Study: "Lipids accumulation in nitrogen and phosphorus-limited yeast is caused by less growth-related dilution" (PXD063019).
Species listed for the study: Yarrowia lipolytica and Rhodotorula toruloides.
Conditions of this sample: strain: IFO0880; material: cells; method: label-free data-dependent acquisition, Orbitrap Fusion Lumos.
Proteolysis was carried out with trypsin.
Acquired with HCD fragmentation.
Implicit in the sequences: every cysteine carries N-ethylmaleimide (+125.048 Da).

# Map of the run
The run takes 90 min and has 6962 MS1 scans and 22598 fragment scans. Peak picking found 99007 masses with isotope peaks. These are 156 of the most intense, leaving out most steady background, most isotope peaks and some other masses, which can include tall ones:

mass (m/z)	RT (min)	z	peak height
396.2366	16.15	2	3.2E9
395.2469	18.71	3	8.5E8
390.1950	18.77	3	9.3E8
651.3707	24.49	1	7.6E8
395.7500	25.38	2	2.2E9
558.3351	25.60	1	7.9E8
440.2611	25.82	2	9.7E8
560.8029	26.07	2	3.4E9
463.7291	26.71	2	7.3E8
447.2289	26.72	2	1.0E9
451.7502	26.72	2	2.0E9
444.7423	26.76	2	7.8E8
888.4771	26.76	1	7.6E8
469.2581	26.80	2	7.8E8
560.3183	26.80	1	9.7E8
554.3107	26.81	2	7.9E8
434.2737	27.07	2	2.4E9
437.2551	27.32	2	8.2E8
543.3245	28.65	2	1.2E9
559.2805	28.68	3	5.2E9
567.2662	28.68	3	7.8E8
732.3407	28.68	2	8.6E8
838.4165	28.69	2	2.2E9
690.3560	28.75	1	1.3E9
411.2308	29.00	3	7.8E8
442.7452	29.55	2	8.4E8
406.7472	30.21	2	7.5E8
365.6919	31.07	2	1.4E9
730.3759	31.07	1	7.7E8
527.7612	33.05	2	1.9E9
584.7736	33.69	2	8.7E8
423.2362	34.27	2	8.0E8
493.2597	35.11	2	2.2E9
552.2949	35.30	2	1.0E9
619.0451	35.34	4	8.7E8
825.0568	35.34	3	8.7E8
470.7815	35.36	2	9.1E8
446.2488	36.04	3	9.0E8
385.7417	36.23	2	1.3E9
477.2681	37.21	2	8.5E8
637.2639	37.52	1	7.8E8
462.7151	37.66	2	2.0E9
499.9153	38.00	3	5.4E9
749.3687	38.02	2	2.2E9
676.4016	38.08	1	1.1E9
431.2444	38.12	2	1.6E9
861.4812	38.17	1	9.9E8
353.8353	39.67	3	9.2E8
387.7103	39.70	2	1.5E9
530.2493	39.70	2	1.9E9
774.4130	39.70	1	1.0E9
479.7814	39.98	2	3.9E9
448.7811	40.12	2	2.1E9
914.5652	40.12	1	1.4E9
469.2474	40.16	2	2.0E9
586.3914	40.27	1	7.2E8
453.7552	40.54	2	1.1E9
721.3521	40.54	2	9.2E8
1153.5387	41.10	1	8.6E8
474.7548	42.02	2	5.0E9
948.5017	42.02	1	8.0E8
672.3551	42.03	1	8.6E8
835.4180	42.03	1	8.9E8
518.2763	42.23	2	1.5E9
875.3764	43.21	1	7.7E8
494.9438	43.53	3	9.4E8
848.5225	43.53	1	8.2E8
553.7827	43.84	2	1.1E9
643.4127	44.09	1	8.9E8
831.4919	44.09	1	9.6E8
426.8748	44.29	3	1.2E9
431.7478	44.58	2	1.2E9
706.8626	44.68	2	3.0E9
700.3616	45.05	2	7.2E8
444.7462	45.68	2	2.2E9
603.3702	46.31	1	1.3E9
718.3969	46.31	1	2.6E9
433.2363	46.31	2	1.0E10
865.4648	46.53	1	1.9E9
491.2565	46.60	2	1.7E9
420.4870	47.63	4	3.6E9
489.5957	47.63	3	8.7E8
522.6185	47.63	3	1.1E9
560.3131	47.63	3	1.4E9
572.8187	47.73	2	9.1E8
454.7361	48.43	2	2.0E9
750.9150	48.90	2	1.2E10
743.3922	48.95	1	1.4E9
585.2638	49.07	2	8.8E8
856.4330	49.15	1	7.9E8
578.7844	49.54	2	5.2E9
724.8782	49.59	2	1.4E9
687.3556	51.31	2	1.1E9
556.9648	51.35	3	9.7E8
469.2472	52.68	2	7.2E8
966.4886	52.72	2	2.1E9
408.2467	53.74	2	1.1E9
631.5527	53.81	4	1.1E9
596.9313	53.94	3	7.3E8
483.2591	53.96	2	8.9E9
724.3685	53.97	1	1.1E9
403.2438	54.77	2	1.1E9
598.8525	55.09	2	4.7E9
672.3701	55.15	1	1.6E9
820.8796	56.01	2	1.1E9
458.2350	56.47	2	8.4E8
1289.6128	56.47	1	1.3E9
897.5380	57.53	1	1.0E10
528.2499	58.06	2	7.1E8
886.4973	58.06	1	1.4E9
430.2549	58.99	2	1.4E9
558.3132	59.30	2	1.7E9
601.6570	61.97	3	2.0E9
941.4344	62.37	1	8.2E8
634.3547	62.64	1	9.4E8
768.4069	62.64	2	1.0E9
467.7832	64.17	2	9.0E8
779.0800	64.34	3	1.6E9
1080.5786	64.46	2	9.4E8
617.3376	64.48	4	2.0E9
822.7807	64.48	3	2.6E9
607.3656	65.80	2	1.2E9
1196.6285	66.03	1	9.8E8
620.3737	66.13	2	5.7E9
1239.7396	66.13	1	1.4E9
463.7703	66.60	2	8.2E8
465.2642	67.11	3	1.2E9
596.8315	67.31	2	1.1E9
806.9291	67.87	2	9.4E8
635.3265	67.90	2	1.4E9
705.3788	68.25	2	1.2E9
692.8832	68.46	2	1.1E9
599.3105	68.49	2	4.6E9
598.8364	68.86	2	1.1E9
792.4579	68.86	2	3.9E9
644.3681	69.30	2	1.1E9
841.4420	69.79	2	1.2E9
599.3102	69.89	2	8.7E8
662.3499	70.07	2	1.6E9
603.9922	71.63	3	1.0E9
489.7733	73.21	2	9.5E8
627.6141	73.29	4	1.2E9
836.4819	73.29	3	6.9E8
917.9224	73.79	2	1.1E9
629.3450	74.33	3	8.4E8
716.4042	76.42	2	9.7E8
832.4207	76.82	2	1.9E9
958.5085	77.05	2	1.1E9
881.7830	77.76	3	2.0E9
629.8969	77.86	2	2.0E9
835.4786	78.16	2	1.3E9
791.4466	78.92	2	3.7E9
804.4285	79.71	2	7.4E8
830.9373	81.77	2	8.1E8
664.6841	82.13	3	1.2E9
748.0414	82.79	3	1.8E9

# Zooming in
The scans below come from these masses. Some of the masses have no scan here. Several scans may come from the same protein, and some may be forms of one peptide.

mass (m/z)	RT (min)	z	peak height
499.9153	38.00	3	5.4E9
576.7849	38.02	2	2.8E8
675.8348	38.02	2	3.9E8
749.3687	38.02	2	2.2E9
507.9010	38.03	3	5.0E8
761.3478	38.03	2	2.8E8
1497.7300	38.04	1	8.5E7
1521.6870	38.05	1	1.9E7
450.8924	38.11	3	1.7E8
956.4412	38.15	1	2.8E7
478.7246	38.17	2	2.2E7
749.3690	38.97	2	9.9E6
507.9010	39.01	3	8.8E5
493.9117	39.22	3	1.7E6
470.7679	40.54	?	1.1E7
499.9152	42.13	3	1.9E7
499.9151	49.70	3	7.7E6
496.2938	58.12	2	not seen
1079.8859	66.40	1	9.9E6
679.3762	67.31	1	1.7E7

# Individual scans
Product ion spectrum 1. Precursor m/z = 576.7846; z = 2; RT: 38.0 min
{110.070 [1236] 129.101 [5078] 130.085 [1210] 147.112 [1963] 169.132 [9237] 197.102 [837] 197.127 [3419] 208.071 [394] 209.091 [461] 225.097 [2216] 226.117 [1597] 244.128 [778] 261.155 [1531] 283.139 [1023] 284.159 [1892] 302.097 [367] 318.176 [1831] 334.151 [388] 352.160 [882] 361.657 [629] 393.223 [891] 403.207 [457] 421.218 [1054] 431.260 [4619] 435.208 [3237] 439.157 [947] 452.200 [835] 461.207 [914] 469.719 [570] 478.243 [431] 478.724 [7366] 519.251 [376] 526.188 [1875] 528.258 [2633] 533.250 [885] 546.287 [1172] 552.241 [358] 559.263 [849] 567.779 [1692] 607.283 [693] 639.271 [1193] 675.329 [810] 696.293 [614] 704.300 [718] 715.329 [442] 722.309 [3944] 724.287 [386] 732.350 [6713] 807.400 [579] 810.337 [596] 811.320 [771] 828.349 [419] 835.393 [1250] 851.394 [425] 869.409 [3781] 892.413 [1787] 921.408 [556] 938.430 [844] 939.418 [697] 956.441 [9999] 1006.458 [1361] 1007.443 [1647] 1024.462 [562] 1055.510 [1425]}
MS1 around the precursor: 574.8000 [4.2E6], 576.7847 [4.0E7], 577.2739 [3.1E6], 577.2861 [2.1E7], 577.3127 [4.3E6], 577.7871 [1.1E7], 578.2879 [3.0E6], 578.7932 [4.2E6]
Annotation: y1 (147.112), y2 (261.155), y3 (318.176), y4 (431.260), y5 (546.287), y6 (675.329), y7 (732.350), y8 (869.409), y8++ (435.208), y9 (956.441), y9++ (478.724), y10 (1055.510), y10++ (528.258), b2 (197.127), b3 (284.159), b4 (421.218), b5 (478.243), b6 (607.283), b7 (722.309), b7++ (361.657), b8 (835.393), b9 (892.413), b10 (1006.458), y1-H2O (129.101), y1-NH3 (130.085), y2-NH3 (244.128), y7-NH3 (715.329), y8-H2O (851.394), y9-H2O (938.430), y9-NH3 (939.418), y9-H2O++ (469.719), y10-H2O++ (519.251), b4-H2O (403.207), b7-H2O (704.300), a2 (169.132), a4 (393.223), a8 (807.400), prec-H2O++ (567.779), int(SH-CO) (197.102), int(SH) (225.097), int(GED) (302.097), int(HGED) (439.157), imm H (110.070)
Sequences that fit:
- PVSHGEDLGNK | near certain, 99%
Protein: Ribosomal protein (AAT19DRAFT_16003, A0A061AI54)

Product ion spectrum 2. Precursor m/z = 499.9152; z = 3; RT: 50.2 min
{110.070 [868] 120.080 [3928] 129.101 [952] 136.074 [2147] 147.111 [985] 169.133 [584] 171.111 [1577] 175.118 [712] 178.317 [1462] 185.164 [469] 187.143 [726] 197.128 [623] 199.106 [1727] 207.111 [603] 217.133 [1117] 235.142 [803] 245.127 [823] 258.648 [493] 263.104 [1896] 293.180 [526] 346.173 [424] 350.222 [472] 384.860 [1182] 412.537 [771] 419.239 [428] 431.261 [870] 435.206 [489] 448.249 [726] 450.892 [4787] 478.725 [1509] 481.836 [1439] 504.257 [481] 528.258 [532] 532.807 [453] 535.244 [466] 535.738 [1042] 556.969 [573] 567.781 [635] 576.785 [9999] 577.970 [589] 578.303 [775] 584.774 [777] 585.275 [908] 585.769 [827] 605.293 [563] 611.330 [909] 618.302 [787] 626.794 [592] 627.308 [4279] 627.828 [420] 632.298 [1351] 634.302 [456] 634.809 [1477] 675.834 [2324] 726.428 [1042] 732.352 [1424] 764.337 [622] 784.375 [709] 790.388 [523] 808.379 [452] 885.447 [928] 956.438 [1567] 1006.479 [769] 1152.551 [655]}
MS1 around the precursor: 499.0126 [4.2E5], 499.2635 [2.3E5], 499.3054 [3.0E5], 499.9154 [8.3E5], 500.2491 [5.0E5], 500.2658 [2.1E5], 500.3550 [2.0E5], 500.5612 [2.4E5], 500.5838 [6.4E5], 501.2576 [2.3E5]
Compared with scan 1, the neutral mass is about 345.17 Da heavier. The peaks in common include that scan's y1, y4, y7, y8++, y9, y9++ and y10++.
Annotation: y1 (147.111), y4 (431.261), y7 (732.352), y8++ (435.206), y9 (956.438), y9++ (478.725), y10++ (528.258), y11 (1152.551), y11++ (576.785), y11+++ (384.860), y12++ (627.308), y13++ (675.834), y13+++ (450.892), b2 (245.127), b3 (346.173), y1-H2O (129.101), y11-H2O++ (567.781), y12-H2O++ (618.302), a2 (217.133), int(PV-CO) (169.133), int(LG) (171.111), int(PV) (197.128), int(PT) (199.106), imm H (110.070), imm F (120.080)
Sequences that fit:
- FPTPVSHGEDLGNK | near certain, 99%
Protein: Ribosomal protein (AAT19DRAFT_16003, A0A061AI54)

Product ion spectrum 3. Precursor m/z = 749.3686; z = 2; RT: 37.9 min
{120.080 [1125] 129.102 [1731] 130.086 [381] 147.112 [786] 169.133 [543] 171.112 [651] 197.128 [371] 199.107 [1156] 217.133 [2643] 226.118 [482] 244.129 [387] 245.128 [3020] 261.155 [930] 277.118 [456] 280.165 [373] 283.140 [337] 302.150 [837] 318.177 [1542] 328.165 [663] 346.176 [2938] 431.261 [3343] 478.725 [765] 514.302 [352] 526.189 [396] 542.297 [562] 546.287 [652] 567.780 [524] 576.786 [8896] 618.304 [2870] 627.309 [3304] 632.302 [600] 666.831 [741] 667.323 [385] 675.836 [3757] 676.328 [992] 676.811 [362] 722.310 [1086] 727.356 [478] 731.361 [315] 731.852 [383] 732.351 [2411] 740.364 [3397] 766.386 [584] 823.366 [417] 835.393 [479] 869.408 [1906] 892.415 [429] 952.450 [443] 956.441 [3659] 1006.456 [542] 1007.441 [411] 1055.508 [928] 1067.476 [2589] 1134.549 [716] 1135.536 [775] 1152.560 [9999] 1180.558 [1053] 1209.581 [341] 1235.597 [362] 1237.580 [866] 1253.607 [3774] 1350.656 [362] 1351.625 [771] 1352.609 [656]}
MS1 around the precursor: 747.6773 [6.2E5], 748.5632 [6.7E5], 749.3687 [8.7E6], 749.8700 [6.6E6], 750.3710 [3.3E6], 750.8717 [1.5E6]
The same neutral mass as scan 2, in a different charge state, but 12 min earlier. Shared peaks include that scan's y4, y7, y9, y9++, y11, y11++, y12++ and y13++.
Annotation: y1 (147.112), y2 (261.155), y3 (318.177), y4 (431.261), y5 (546.287), y7 (732.351), y8 (869.408), y9 (956.441), y9++ (478.725), y10 (1055.508), y11 (1152.560), y11++ (576.786), y12 (1253.607), y12++ (627.309), y13 (1350.656), y13++ (675.836), b2 (245.128), b3 (346.176), b5 (542.297), b7 (766.386), b9 (952.450), b10 (1067.476), b11 (1180.558), b12 (1237.580), b13 (1351.625), y1-H2O (129.102), y1-NH3 (130.086), y2-NH3 (244.129), y11-H2O (1134.549), y11-NH3 (1135.536), y11-H2O++ (567.780), y12-H2O (1235.597), y12-H2O++ (618.304), y13-H2O++ (666.831), b3-H2O (328.165), a2 (217.133), a5 (514.302), a12 (1209.581), prec-H2O++ (740.364), int(PV-CO) (169.133), int(LG) (171.112), int(PV) (197.128), int(PT) (199.107), imm F (120.080)
Sequences that fit:
- FPTPVSHGEDLGNK | near certain, 99%
Protein: Ribosomal protein (AAT19DRAFT_16003, A0A061AI54)

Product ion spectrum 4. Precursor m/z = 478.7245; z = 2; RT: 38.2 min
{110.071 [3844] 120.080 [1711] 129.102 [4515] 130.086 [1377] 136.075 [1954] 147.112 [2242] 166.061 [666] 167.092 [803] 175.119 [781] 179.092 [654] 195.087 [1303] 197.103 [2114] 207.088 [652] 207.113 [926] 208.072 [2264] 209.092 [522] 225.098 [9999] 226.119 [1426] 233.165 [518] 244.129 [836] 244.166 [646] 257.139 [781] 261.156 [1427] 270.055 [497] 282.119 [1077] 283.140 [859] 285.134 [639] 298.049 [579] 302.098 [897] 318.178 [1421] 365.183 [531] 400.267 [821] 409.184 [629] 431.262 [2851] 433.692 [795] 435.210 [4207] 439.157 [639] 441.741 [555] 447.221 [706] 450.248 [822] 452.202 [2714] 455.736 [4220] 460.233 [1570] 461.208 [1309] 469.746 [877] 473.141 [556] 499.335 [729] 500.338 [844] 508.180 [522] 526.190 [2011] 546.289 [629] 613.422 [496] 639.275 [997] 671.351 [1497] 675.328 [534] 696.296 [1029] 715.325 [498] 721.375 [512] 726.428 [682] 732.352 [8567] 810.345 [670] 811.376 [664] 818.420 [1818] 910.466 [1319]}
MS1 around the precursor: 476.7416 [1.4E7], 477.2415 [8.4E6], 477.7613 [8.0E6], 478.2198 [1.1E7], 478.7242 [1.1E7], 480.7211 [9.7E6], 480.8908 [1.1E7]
Relative to scan 1, this peptide measures about 196.12 Da lighter. Recurring here: scan 1's y1, y2, y3, y4, y5, y6, y7 and y8++. Shifted by that mass: that scan's b4 to 225.098 (b2 here), b5 to 282.119 (b3 here), b7 to 526.190 (b5 here), b8 to 639.275 (b6 here), b9 to 696.296 (b7 here).
Annotation: y1 (147.112), y2 (261.156), y3 (318.178), y4 (431.262), y5 (546.289), y6 (675.328), y7 (732.352), y8++ (435.210), b2 (225.098), b3 (282.119), b5 (526.190), b6 (639.275), b7 (696.296), b8 (810.345), y1-H2O (129.102), y1-NH3 (130.086), y2-NH3 (244.129), y7-NH3 (715.325), b2-H2O (207.088), b5-H2O (508.180), a2 (197.103), int(HG-CO) (167.092), int(HG) (195.087), int(GED) (302.098), int(HGED) (439.157), imm H (110.071)
Sequences that fit:
- SHGEDLGNK | near certain, 99%
Protein: Ribosomal protein (AAT19DRAFT_16003, A0A061AI54)

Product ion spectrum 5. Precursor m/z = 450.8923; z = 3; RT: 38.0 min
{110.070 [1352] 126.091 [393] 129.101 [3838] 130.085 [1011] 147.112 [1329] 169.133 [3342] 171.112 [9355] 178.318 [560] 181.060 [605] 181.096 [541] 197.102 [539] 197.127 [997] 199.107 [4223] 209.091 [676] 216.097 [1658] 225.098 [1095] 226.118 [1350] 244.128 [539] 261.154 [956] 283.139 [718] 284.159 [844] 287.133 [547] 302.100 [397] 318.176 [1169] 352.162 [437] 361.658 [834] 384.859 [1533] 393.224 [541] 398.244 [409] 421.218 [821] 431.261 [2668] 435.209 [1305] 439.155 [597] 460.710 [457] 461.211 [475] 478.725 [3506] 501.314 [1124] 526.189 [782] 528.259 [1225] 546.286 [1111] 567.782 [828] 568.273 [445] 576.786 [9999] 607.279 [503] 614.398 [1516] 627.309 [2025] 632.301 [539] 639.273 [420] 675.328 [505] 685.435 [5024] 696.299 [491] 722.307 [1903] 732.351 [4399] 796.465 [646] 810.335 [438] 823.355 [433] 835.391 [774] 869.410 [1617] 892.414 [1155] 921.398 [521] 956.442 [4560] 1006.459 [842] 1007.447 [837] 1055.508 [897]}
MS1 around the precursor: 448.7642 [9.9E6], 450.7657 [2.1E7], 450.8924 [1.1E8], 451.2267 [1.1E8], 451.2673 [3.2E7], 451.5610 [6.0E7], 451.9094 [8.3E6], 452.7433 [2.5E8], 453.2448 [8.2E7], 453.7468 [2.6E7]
Relative to scan 3, this peptide measures about 147.07 Da lighter. Shared peaks include scan 3's y5, y7, y8, y9, y9++, y10, y11++ and y12++. Shifted by that mass: scan 3's b3 to 199.107 (b2 here).
Annotation: y1 (147.112), y2 (261.154), y3 (318.176), y4 (431.261), y5 (546.286), y6 (675.328), y7 (732.351), y8 (869.410), y8++ (435.209), y9 (956.442), y9++ (478.725), y10 (1055.508), y10++ (528.259), y11++ (576.786), y11+++ (384.859), y12++ (627.309), b2 (199.107), b9++ (460.710), y1-H2O (129.101), y1-NH3 (130.085), y2-NH3 (244.128), y11-H2O++ (567.782), y11-NH3++ (568.273), b2-H2O (181.096), a2 (171.112), int(PV-CO) (169.133), int(SH-CO) (197.102), int(PV) (197.127), int(SH) (225.098), int(PVS) (284.159), int(GED) (302.100), int(PVSH) (421.218), int(HGED) (439.155), int(PVSHGE) (607.279), imm H (110.070), b9++ isotope (461.211)
Sequences that fit:
- PTPVSHGEDLGNK | near certain, 99%
Protein: Ribosomal protein (AAT19DRAFT_16003, A0A061AI54)

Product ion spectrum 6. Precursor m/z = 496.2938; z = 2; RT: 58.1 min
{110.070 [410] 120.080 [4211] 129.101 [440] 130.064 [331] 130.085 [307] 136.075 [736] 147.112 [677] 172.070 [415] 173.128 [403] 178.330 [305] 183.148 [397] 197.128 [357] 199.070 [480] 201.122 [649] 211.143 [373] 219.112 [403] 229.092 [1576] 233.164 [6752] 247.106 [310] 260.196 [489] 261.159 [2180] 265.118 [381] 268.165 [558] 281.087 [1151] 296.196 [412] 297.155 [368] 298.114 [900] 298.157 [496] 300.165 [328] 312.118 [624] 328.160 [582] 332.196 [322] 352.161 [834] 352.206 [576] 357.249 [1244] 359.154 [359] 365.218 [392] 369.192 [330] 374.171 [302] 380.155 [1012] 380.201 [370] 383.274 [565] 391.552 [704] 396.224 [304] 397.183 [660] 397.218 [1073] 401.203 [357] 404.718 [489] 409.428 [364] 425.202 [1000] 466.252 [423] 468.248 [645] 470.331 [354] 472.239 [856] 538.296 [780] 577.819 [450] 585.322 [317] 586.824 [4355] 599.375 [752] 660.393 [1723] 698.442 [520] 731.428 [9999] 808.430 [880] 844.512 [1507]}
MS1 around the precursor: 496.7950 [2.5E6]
Annotation: y1 (147.112), y2 (260.196), y6 (660.393), y7 (731.428), y8 (844.512), b2 (261.159), b3 (332.196), y1-H2O (129.101), y1-NH3 (130.085), a2 (233.164), int(ASEA) (359.154), int(LASE) (401.203), imm F (120.080)
Sequences that fit:
- FLASEALIK | very likely, 90%
- FIASEALIK | long shot, 5%
The I/L forms fit the peaks equally well.
Protein: Ribosomal protein (AAT19DRAFT_16003, A0A061AI54)

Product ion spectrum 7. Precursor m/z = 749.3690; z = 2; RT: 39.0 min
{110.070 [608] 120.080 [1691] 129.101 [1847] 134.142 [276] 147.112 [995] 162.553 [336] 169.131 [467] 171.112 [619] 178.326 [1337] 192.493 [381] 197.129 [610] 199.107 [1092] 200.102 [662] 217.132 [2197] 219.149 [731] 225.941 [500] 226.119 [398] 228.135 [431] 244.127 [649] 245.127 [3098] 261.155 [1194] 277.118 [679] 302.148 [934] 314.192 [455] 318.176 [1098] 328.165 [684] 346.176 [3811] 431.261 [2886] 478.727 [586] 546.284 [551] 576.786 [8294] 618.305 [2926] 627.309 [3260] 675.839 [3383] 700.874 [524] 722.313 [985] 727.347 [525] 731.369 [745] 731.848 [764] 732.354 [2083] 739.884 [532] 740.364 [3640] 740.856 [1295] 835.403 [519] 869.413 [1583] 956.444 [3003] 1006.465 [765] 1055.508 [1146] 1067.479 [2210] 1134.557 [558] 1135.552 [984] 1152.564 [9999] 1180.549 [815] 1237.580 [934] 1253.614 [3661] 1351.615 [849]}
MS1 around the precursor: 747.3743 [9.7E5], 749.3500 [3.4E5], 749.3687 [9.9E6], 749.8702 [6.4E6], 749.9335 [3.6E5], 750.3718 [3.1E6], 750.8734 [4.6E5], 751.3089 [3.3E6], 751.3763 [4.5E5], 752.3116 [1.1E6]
The same neutral mass as scan 2, in a different charge state, but 11 min earlier. Recurring here: that scan's y4, y7, y9, y9++, y11, y11++, y12++ and y13++.
Annotation: y1 (147.112), y2 (261.155), y3 (318.176), y4 (431.261), y5 (546.284), y7 (732.354), y8 (869.413), y9 (956.444), y9++ (478.727), y10 (1055.508), y11 (1152.564), y11++ (576.786), y12 (1253.614), y12++ (627.309), y13++ (675.839), b2 (245.127), b3 (346.176), b10 (1067.479), b11 (1180.549), b12 (1237.580), b13 (1351.615), y1-H2O (129.101), y2-NH3 (244.127), y11-H2O (1134.557), y11-NH3 (1135.552), y12-H2O++ (618.305), b3-H2O (328.165), a2 (217.132), prec-H2O++ (740.364), prec-NH3++ (740.856), int(PV-CO) (169.131), int(LG) (171.112), int(PV) (197.129), int(PT) (199.107), imm H (110.070), imm F (120.080)
Sequences that fit:
- FPTPVSHGEDLGNK | near certain, 99%
Protein: Ribosomal protein (AAT19DRAFT_16003, A0A061AI54)

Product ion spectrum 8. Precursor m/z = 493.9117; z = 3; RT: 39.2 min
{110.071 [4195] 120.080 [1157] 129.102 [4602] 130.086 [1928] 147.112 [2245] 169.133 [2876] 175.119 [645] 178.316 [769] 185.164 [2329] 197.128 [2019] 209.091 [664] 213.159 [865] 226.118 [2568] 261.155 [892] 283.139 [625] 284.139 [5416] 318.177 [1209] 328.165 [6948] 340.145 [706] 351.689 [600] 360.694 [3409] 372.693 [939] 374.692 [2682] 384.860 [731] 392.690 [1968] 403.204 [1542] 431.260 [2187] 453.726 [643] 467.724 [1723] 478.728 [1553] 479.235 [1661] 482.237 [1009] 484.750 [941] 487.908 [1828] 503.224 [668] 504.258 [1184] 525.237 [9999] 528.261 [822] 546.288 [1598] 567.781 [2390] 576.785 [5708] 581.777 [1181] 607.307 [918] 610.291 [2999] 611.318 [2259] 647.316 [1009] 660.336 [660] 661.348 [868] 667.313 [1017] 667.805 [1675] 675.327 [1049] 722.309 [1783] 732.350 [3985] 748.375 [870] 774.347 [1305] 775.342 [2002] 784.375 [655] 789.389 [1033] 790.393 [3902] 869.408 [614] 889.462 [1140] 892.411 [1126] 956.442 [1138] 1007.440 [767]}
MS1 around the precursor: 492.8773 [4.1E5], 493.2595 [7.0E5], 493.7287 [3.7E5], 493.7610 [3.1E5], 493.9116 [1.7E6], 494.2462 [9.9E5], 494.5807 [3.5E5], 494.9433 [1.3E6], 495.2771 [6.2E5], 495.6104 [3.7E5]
Compared with scan 3, this peptide measures about 18.01 Da lighter. Shared peaks include that scan's y3, y4, y5, y7, y8, y9, y9++ and y11++. Moved by the same mass: scan 3's b3 to 328.165, b7 to 748.375.
Annotation: y1 (147.112), y2 (261.155), y3 (318.177), y4 (431.260), y5 (546.288), y6 (675.327), y7 (732.350), y8 (869.408), y9 (956.442), y9++ (478.728), y10++ (528.261), y11++ (576.785), y11+++ (384.860), b3 (328.165), b6 (611.318), b7 (748.375), b7++ (374.692), b8++ (403.204), b9++ (467.724), b10++ (525.237), b11++ (581.777), b12++ (610.291), b13++ (667.313), y1-H2O (129.102), y1-NH3 (130.086), y11-H2O++ (567.781), prec-H2O+++ (487.908), int(PV-CO) (169.133), int(PV) (197.128), imm H (110.071), imm F (120.080)
Sequences that fit:
- FPT[-18.0106]PVSHGEDLGNK | likely, 80%
Protein: Ribosomal protein (AAT19DRAFT_16003, A0A061AI54), if the peptide is right

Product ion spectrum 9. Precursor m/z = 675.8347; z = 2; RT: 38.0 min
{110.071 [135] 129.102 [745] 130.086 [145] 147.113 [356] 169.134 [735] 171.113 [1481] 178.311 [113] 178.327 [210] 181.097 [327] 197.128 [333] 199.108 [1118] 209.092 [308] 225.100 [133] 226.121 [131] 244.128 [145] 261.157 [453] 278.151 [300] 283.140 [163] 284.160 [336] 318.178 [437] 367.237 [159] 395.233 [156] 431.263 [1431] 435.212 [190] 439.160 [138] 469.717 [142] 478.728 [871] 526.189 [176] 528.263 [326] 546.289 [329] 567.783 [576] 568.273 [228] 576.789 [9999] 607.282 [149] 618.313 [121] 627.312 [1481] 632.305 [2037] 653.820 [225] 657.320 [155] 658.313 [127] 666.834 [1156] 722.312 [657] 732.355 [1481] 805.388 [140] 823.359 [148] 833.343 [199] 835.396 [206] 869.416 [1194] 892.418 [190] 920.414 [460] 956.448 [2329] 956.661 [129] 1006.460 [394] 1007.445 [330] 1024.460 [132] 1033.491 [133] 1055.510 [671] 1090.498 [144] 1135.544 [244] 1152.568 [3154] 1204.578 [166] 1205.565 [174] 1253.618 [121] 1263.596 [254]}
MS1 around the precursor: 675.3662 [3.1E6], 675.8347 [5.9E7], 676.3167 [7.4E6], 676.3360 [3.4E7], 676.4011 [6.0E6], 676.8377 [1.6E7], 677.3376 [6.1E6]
Same neutral mass as scan 5, at another charge and at about the same time. Recurring here: scan 5's y8, y8++, y9, y9++, y10, y10++, y11++ and y12++.
Annotation: y1 (147.113), y2 (261.157), y3 (318.178), y4 (431.263), y5 (546.289), y7 (732.355), y8 (869.416), y8++ (435.212), y9 (956.448), y9++ (478.728), y10 (1055.510), y10++ (528.263), y11 (1152.568), y11++ (576.789), y12 (1253.618), y12++ (627.312), b2 (199.108), b4 (395.233), b8 (805.388), b9 (920.414), b10 (1033.491), y1-H2O (129.102), y1-NH3 (130.086), y2-NH3 (244.128), y6-H2O (657.320), y6-NH3 (658.313), y9-H2O++ (469.717), y11-NH3 (1135.544), y11-H2O++ (567.783), y11-NH3++ (568.273), y12-H2O++ (618.313), b2-H2O (181.097), b3-H2O (278.151), a2 (171.113), a4 (367.237), a9 (892.418), prec-H2O++ (666.834), int(PV-CO) (169.134), int(PV) (197.128), int(SH) (225.100), int(PVS) (284.160), int(HGED) (439.160), int(PVSHGE) (607.282), imm H (110.071)
Sequences that fit:
- PTPVSHGEDLGNK | near certain, 99%
Protein: Ribosomal protein (AAT19DRAFT_16003, A0A061AI54)

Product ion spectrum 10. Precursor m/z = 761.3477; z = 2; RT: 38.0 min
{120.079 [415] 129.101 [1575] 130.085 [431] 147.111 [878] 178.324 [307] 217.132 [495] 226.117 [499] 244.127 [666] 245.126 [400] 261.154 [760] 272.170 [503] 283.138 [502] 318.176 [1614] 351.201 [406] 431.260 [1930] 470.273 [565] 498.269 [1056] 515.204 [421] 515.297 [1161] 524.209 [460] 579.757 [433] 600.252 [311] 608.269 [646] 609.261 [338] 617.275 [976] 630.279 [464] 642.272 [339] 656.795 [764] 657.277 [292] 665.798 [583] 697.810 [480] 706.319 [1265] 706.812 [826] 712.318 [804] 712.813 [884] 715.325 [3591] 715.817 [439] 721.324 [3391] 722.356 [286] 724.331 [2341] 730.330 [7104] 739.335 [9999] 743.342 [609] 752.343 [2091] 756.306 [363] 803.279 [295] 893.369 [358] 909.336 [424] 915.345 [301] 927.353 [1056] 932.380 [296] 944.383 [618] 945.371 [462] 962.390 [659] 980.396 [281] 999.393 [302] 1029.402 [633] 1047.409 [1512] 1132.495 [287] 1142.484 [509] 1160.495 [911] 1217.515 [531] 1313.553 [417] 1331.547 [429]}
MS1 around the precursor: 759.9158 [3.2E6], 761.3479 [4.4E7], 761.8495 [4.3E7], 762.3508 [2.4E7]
Relative to scan 2, the neutral mass is about 23.96 Da heavier. The peaks in common include that scan's b2, y1 and y4. Moved by the same mass: scan 2's y7 to 756.306, y9 to 980.396.
Annotation: y1 (147.111), y2 (261.154), y3 (318.176), y4 (431.260), y7 (756.306), y8 (893.369), y9 (980.396), b2 (245.126), y1-H2O (129.101), y1-NH3 (130.085), y2-NH3 (244.127), y9-H2O (962.390), y11-H2O++ (579.757), y12-H2O++ (630.279), a2 (217.132), prec-H2O++ (752.343), imm F (120.079)
Sequences that fit:
- FPTPVSHGEDLGNK plus an aluminium ion in place of three protons (+23.958 Da), site not determined | very likely, 90%
Protein: Ribosomal protein (AAT19DRAFT_16003, A0A061AI54)

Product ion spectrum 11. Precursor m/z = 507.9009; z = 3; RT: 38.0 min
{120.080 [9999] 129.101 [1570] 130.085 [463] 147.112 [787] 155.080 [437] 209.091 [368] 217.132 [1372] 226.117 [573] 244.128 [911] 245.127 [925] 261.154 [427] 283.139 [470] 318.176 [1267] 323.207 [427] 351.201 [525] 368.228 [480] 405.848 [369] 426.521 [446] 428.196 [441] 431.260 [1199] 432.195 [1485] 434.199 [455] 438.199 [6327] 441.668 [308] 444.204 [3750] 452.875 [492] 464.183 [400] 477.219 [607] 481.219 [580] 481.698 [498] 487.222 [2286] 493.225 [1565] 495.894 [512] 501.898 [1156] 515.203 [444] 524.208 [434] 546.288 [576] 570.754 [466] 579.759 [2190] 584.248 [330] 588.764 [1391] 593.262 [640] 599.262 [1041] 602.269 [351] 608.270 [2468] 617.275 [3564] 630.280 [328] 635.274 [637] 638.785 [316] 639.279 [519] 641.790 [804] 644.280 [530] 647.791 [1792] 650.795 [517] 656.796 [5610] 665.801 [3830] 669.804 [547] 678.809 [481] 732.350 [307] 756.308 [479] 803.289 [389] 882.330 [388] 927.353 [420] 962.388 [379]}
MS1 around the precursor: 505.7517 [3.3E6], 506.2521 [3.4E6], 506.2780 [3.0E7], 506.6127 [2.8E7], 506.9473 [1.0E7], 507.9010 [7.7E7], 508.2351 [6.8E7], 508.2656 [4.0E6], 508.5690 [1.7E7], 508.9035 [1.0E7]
The same neutral mass as scan 10, at another charge and at about the same time. A modification may sit on another residue here, which would move the fragments between the two sites. Shared peaks include scan 10's b2, y1, y2, y3, y4 and y7.
Annotation: y1 (147.112), y2 (261.154), y3 (318.176), y4 (431.260), y5 (546.288), y7 (756.308), y11++ (588.764), b2 (245.127), y1-H2O (129.101), y1-NH3 (130.085), y2-NH3 (244.128), y9-H2O (962.388), y9-H2O++ (481.698), y11-H2O++ (579.759), y12-H2O++ (630.280), y13-H2O++ (678.809), a2 (217.132), prec-H2O+++ (501.898), imm F (120.080)
Sequences that fit:
- FPTPVSHGEDLGNK plus an aluminium ion in place of three protons (+23.958 Da), site not determined | very likely, 90%
Protein: Ribosomal protein (AAT19DRAFT_16003, A0A061AI54)

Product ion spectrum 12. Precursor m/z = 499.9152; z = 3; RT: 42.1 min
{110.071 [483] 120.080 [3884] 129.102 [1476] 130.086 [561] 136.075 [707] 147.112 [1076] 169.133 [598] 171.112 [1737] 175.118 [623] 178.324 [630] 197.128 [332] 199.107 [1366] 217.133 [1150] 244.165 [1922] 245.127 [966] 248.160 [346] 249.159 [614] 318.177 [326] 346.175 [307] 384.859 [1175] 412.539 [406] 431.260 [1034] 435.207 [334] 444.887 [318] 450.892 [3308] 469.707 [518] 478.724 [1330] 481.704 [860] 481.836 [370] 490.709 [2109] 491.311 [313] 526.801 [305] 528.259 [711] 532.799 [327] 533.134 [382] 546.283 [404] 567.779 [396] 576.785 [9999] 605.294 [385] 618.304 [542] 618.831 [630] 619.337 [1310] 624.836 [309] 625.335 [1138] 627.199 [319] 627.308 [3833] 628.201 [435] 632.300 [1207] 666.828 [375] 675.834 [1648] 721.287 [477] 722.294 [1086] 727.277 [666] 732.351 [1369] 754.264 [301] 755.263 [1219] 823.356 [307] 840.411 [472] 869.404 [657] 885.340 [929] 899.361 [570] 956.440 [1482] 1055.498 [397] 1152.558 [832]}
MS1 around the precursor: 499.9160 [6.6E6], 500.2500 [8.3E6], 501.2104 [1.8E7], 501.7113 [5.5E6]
Same precursor as scan 2, but 8 min earlier. Shared peaks include scan 2's y9++, y10++, y11, y11++, y11+++, y12++, y13++ and y13+++.
Annotation: y1 (147.112), y3 (318.177), y4 (431.260), y5 (546.283), y7 (732.351), y8 (869.404), y8++ (435.207), y9 (956.440), y9++ (478.724), y10 (1055.498), y10++ (528.259), y11 (1152.558), y11++ (576.785), y11+++ (384.859), y12++ (627.308), y13++ (675.834), y13+++ (450.892), b2 (245.127), b3 (346.175), y1-H2O (129.102), y1-NH3 (130.086), y11-H2O++ (567.779), y12-H2O++ (618.304), y13-H2O++ (666.828), a2 (217.133), int(PV-CO) (169.133), int(LG) (171.112), int(PV) (197.128), int(PT) (199.107), imm H (110.071), imm F (120.080)
Sequences that fit:
- FPTPVSHGEDLGNK | near certain, 99%
Protein: Ribosomal protein (AAT19DRAFT_16003, A0A061AI54)

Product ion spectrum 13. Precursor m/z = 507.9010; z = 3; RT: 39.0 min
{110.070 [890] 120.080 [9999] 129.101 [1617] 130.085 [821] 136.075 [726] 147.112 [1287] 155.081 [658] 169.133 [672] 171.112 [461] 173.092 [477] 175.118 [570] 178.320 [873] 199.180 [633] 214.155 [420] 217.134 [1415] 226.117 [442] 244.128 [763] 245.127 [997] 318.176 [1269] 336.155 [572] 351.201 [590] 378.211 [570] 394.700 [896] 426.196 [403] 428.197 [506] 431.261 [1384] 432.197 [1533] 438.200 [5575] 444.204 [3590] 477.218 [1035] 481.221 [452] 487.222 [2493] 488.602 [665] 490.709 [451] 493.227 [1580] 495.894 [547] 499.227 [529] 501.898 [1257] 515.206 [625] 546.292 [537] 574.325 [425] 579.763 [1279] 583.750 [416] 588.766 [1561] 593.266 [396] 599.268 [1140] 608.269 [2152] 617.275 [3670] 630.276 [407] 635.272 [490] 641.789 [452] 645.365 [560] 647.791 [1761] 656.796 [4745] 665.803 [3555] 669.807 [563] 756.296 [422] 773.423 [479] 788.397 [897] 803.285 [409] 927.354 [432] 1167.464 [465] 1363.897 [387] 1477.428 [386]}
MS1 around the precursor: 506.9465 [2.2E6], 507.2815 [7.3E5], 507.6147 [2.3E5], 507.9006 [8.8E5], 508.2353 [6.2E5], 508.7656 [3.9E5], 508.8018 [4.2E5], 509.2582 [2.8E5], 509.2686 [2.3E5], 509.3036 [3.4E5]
The same precursor as scan 11. The peaks in common include that scan's b2, y1, y3, y4, y5, y7 and y11++.
Annotation: y1 (147.112), y3 (318.176), y4 (431.261), y5 (546.292), y7 (756.296), y9++ (490.709), y11++ (588.766), b2 (245.127), y1-H2O (129.101), y1-NH3 (130.085), y2-NH3 (244.128), y11-H2O++ (579.763), y12-H2O++ (630.276), a2 (217.134), prec-H2O+++ (501.898), imm H (110.070), imm F (120.080)
Sequences that fit:
- FPTPVSHGEDLGNK with an aluminium ion in place of three protons (+23.958 Da) (unlocalised) | very likely, 90%
Protein: Ribosomal protein (AAT19DRAFT_16003, A0A061AI54)

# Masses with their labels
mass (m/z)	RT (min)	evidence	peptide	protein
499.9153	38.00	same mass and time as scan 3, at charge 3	FPTPVSHGEDLGNK	Ribosomal protein (A0A061AI54)
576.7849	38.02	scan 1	PVSHGEDLGNK	Ribosomal protein (A0A061AI54)
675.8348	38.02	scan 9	PTPVSHGEDLGNK	Ribosomal protein (A0A061AI54)
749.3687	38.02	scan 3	FPTPVSHGEDLGNK	Ribosomal protein (A0A061AI54)
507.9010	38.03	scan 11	FPTPVSHGEDLGNK + an aluminium ion in place of three protons (+23.958 Da) (site open)	Ribosomal protein (A0A061AI54)
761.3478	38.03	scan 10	FPTPVSHGEDLGNK with an aluminium ion in place of three protons (+23.958 Da); the site is not settled	Ribosomal protein (A0A061AI54)
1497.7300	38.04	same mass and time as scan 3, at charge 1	FPTPVSHGEDLGNK	Ribosomal protein (A0A061AI54)
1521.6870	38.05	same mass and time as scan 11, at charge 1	FPTPVSHGEDLGNK plus an aluminium ion in place of three protons (+23.958 Da), site not determined	Ribosomal protein (A0A061AI54)
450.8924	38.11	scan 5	PTPVSHGEDLGNK	Ribosomal protein (A0A061AI54)
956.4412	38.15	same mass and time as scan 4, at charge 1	SHGEDLGNK	Ribosomal protein (A0A061AI54)
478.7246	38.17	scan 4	SHGEDLGNK	Ribosomal protein (A0A061AI54)
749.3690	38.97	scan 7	FPTPVSHGEDLGNK	Ribosomal protein (A0A061AI54)
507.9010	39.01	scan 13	FPTPVSHGEDLGNK plus an aluminium ion in place of three protons (+23.958 Da), site not determined	Ribosomal protein (A0A061AI54)
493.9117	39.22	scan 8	FPT[-18.0106]PVSHGEDLGNK (uncertain)	Ribosomal protein (A0A061AI54), if the peptide is right
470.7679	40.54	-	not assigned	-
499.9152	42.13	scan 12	FPTPVSHGEDLGNK	Ribosomal protein (A0A061AI54)
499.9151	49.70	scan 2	FPTPVSHGEDLGNK	Ribosomal protein (A0A061AI54)
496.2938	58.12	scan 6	FLASEALIK	Ribosomal protein (A0A061AI54)
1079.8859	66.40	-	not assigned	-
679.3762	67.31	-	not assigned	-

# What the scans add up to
- Scans 1, 2, 3, 4, 5, 6, 7, 9, 10, 11, 12 and 13: 5 peptides of Ribosomal protein (AAT19DRAFT_16003, A0A061AI54). These scans cover residues 112-120 and 136-149 of its 219 residues. Scan 8 may belong here too.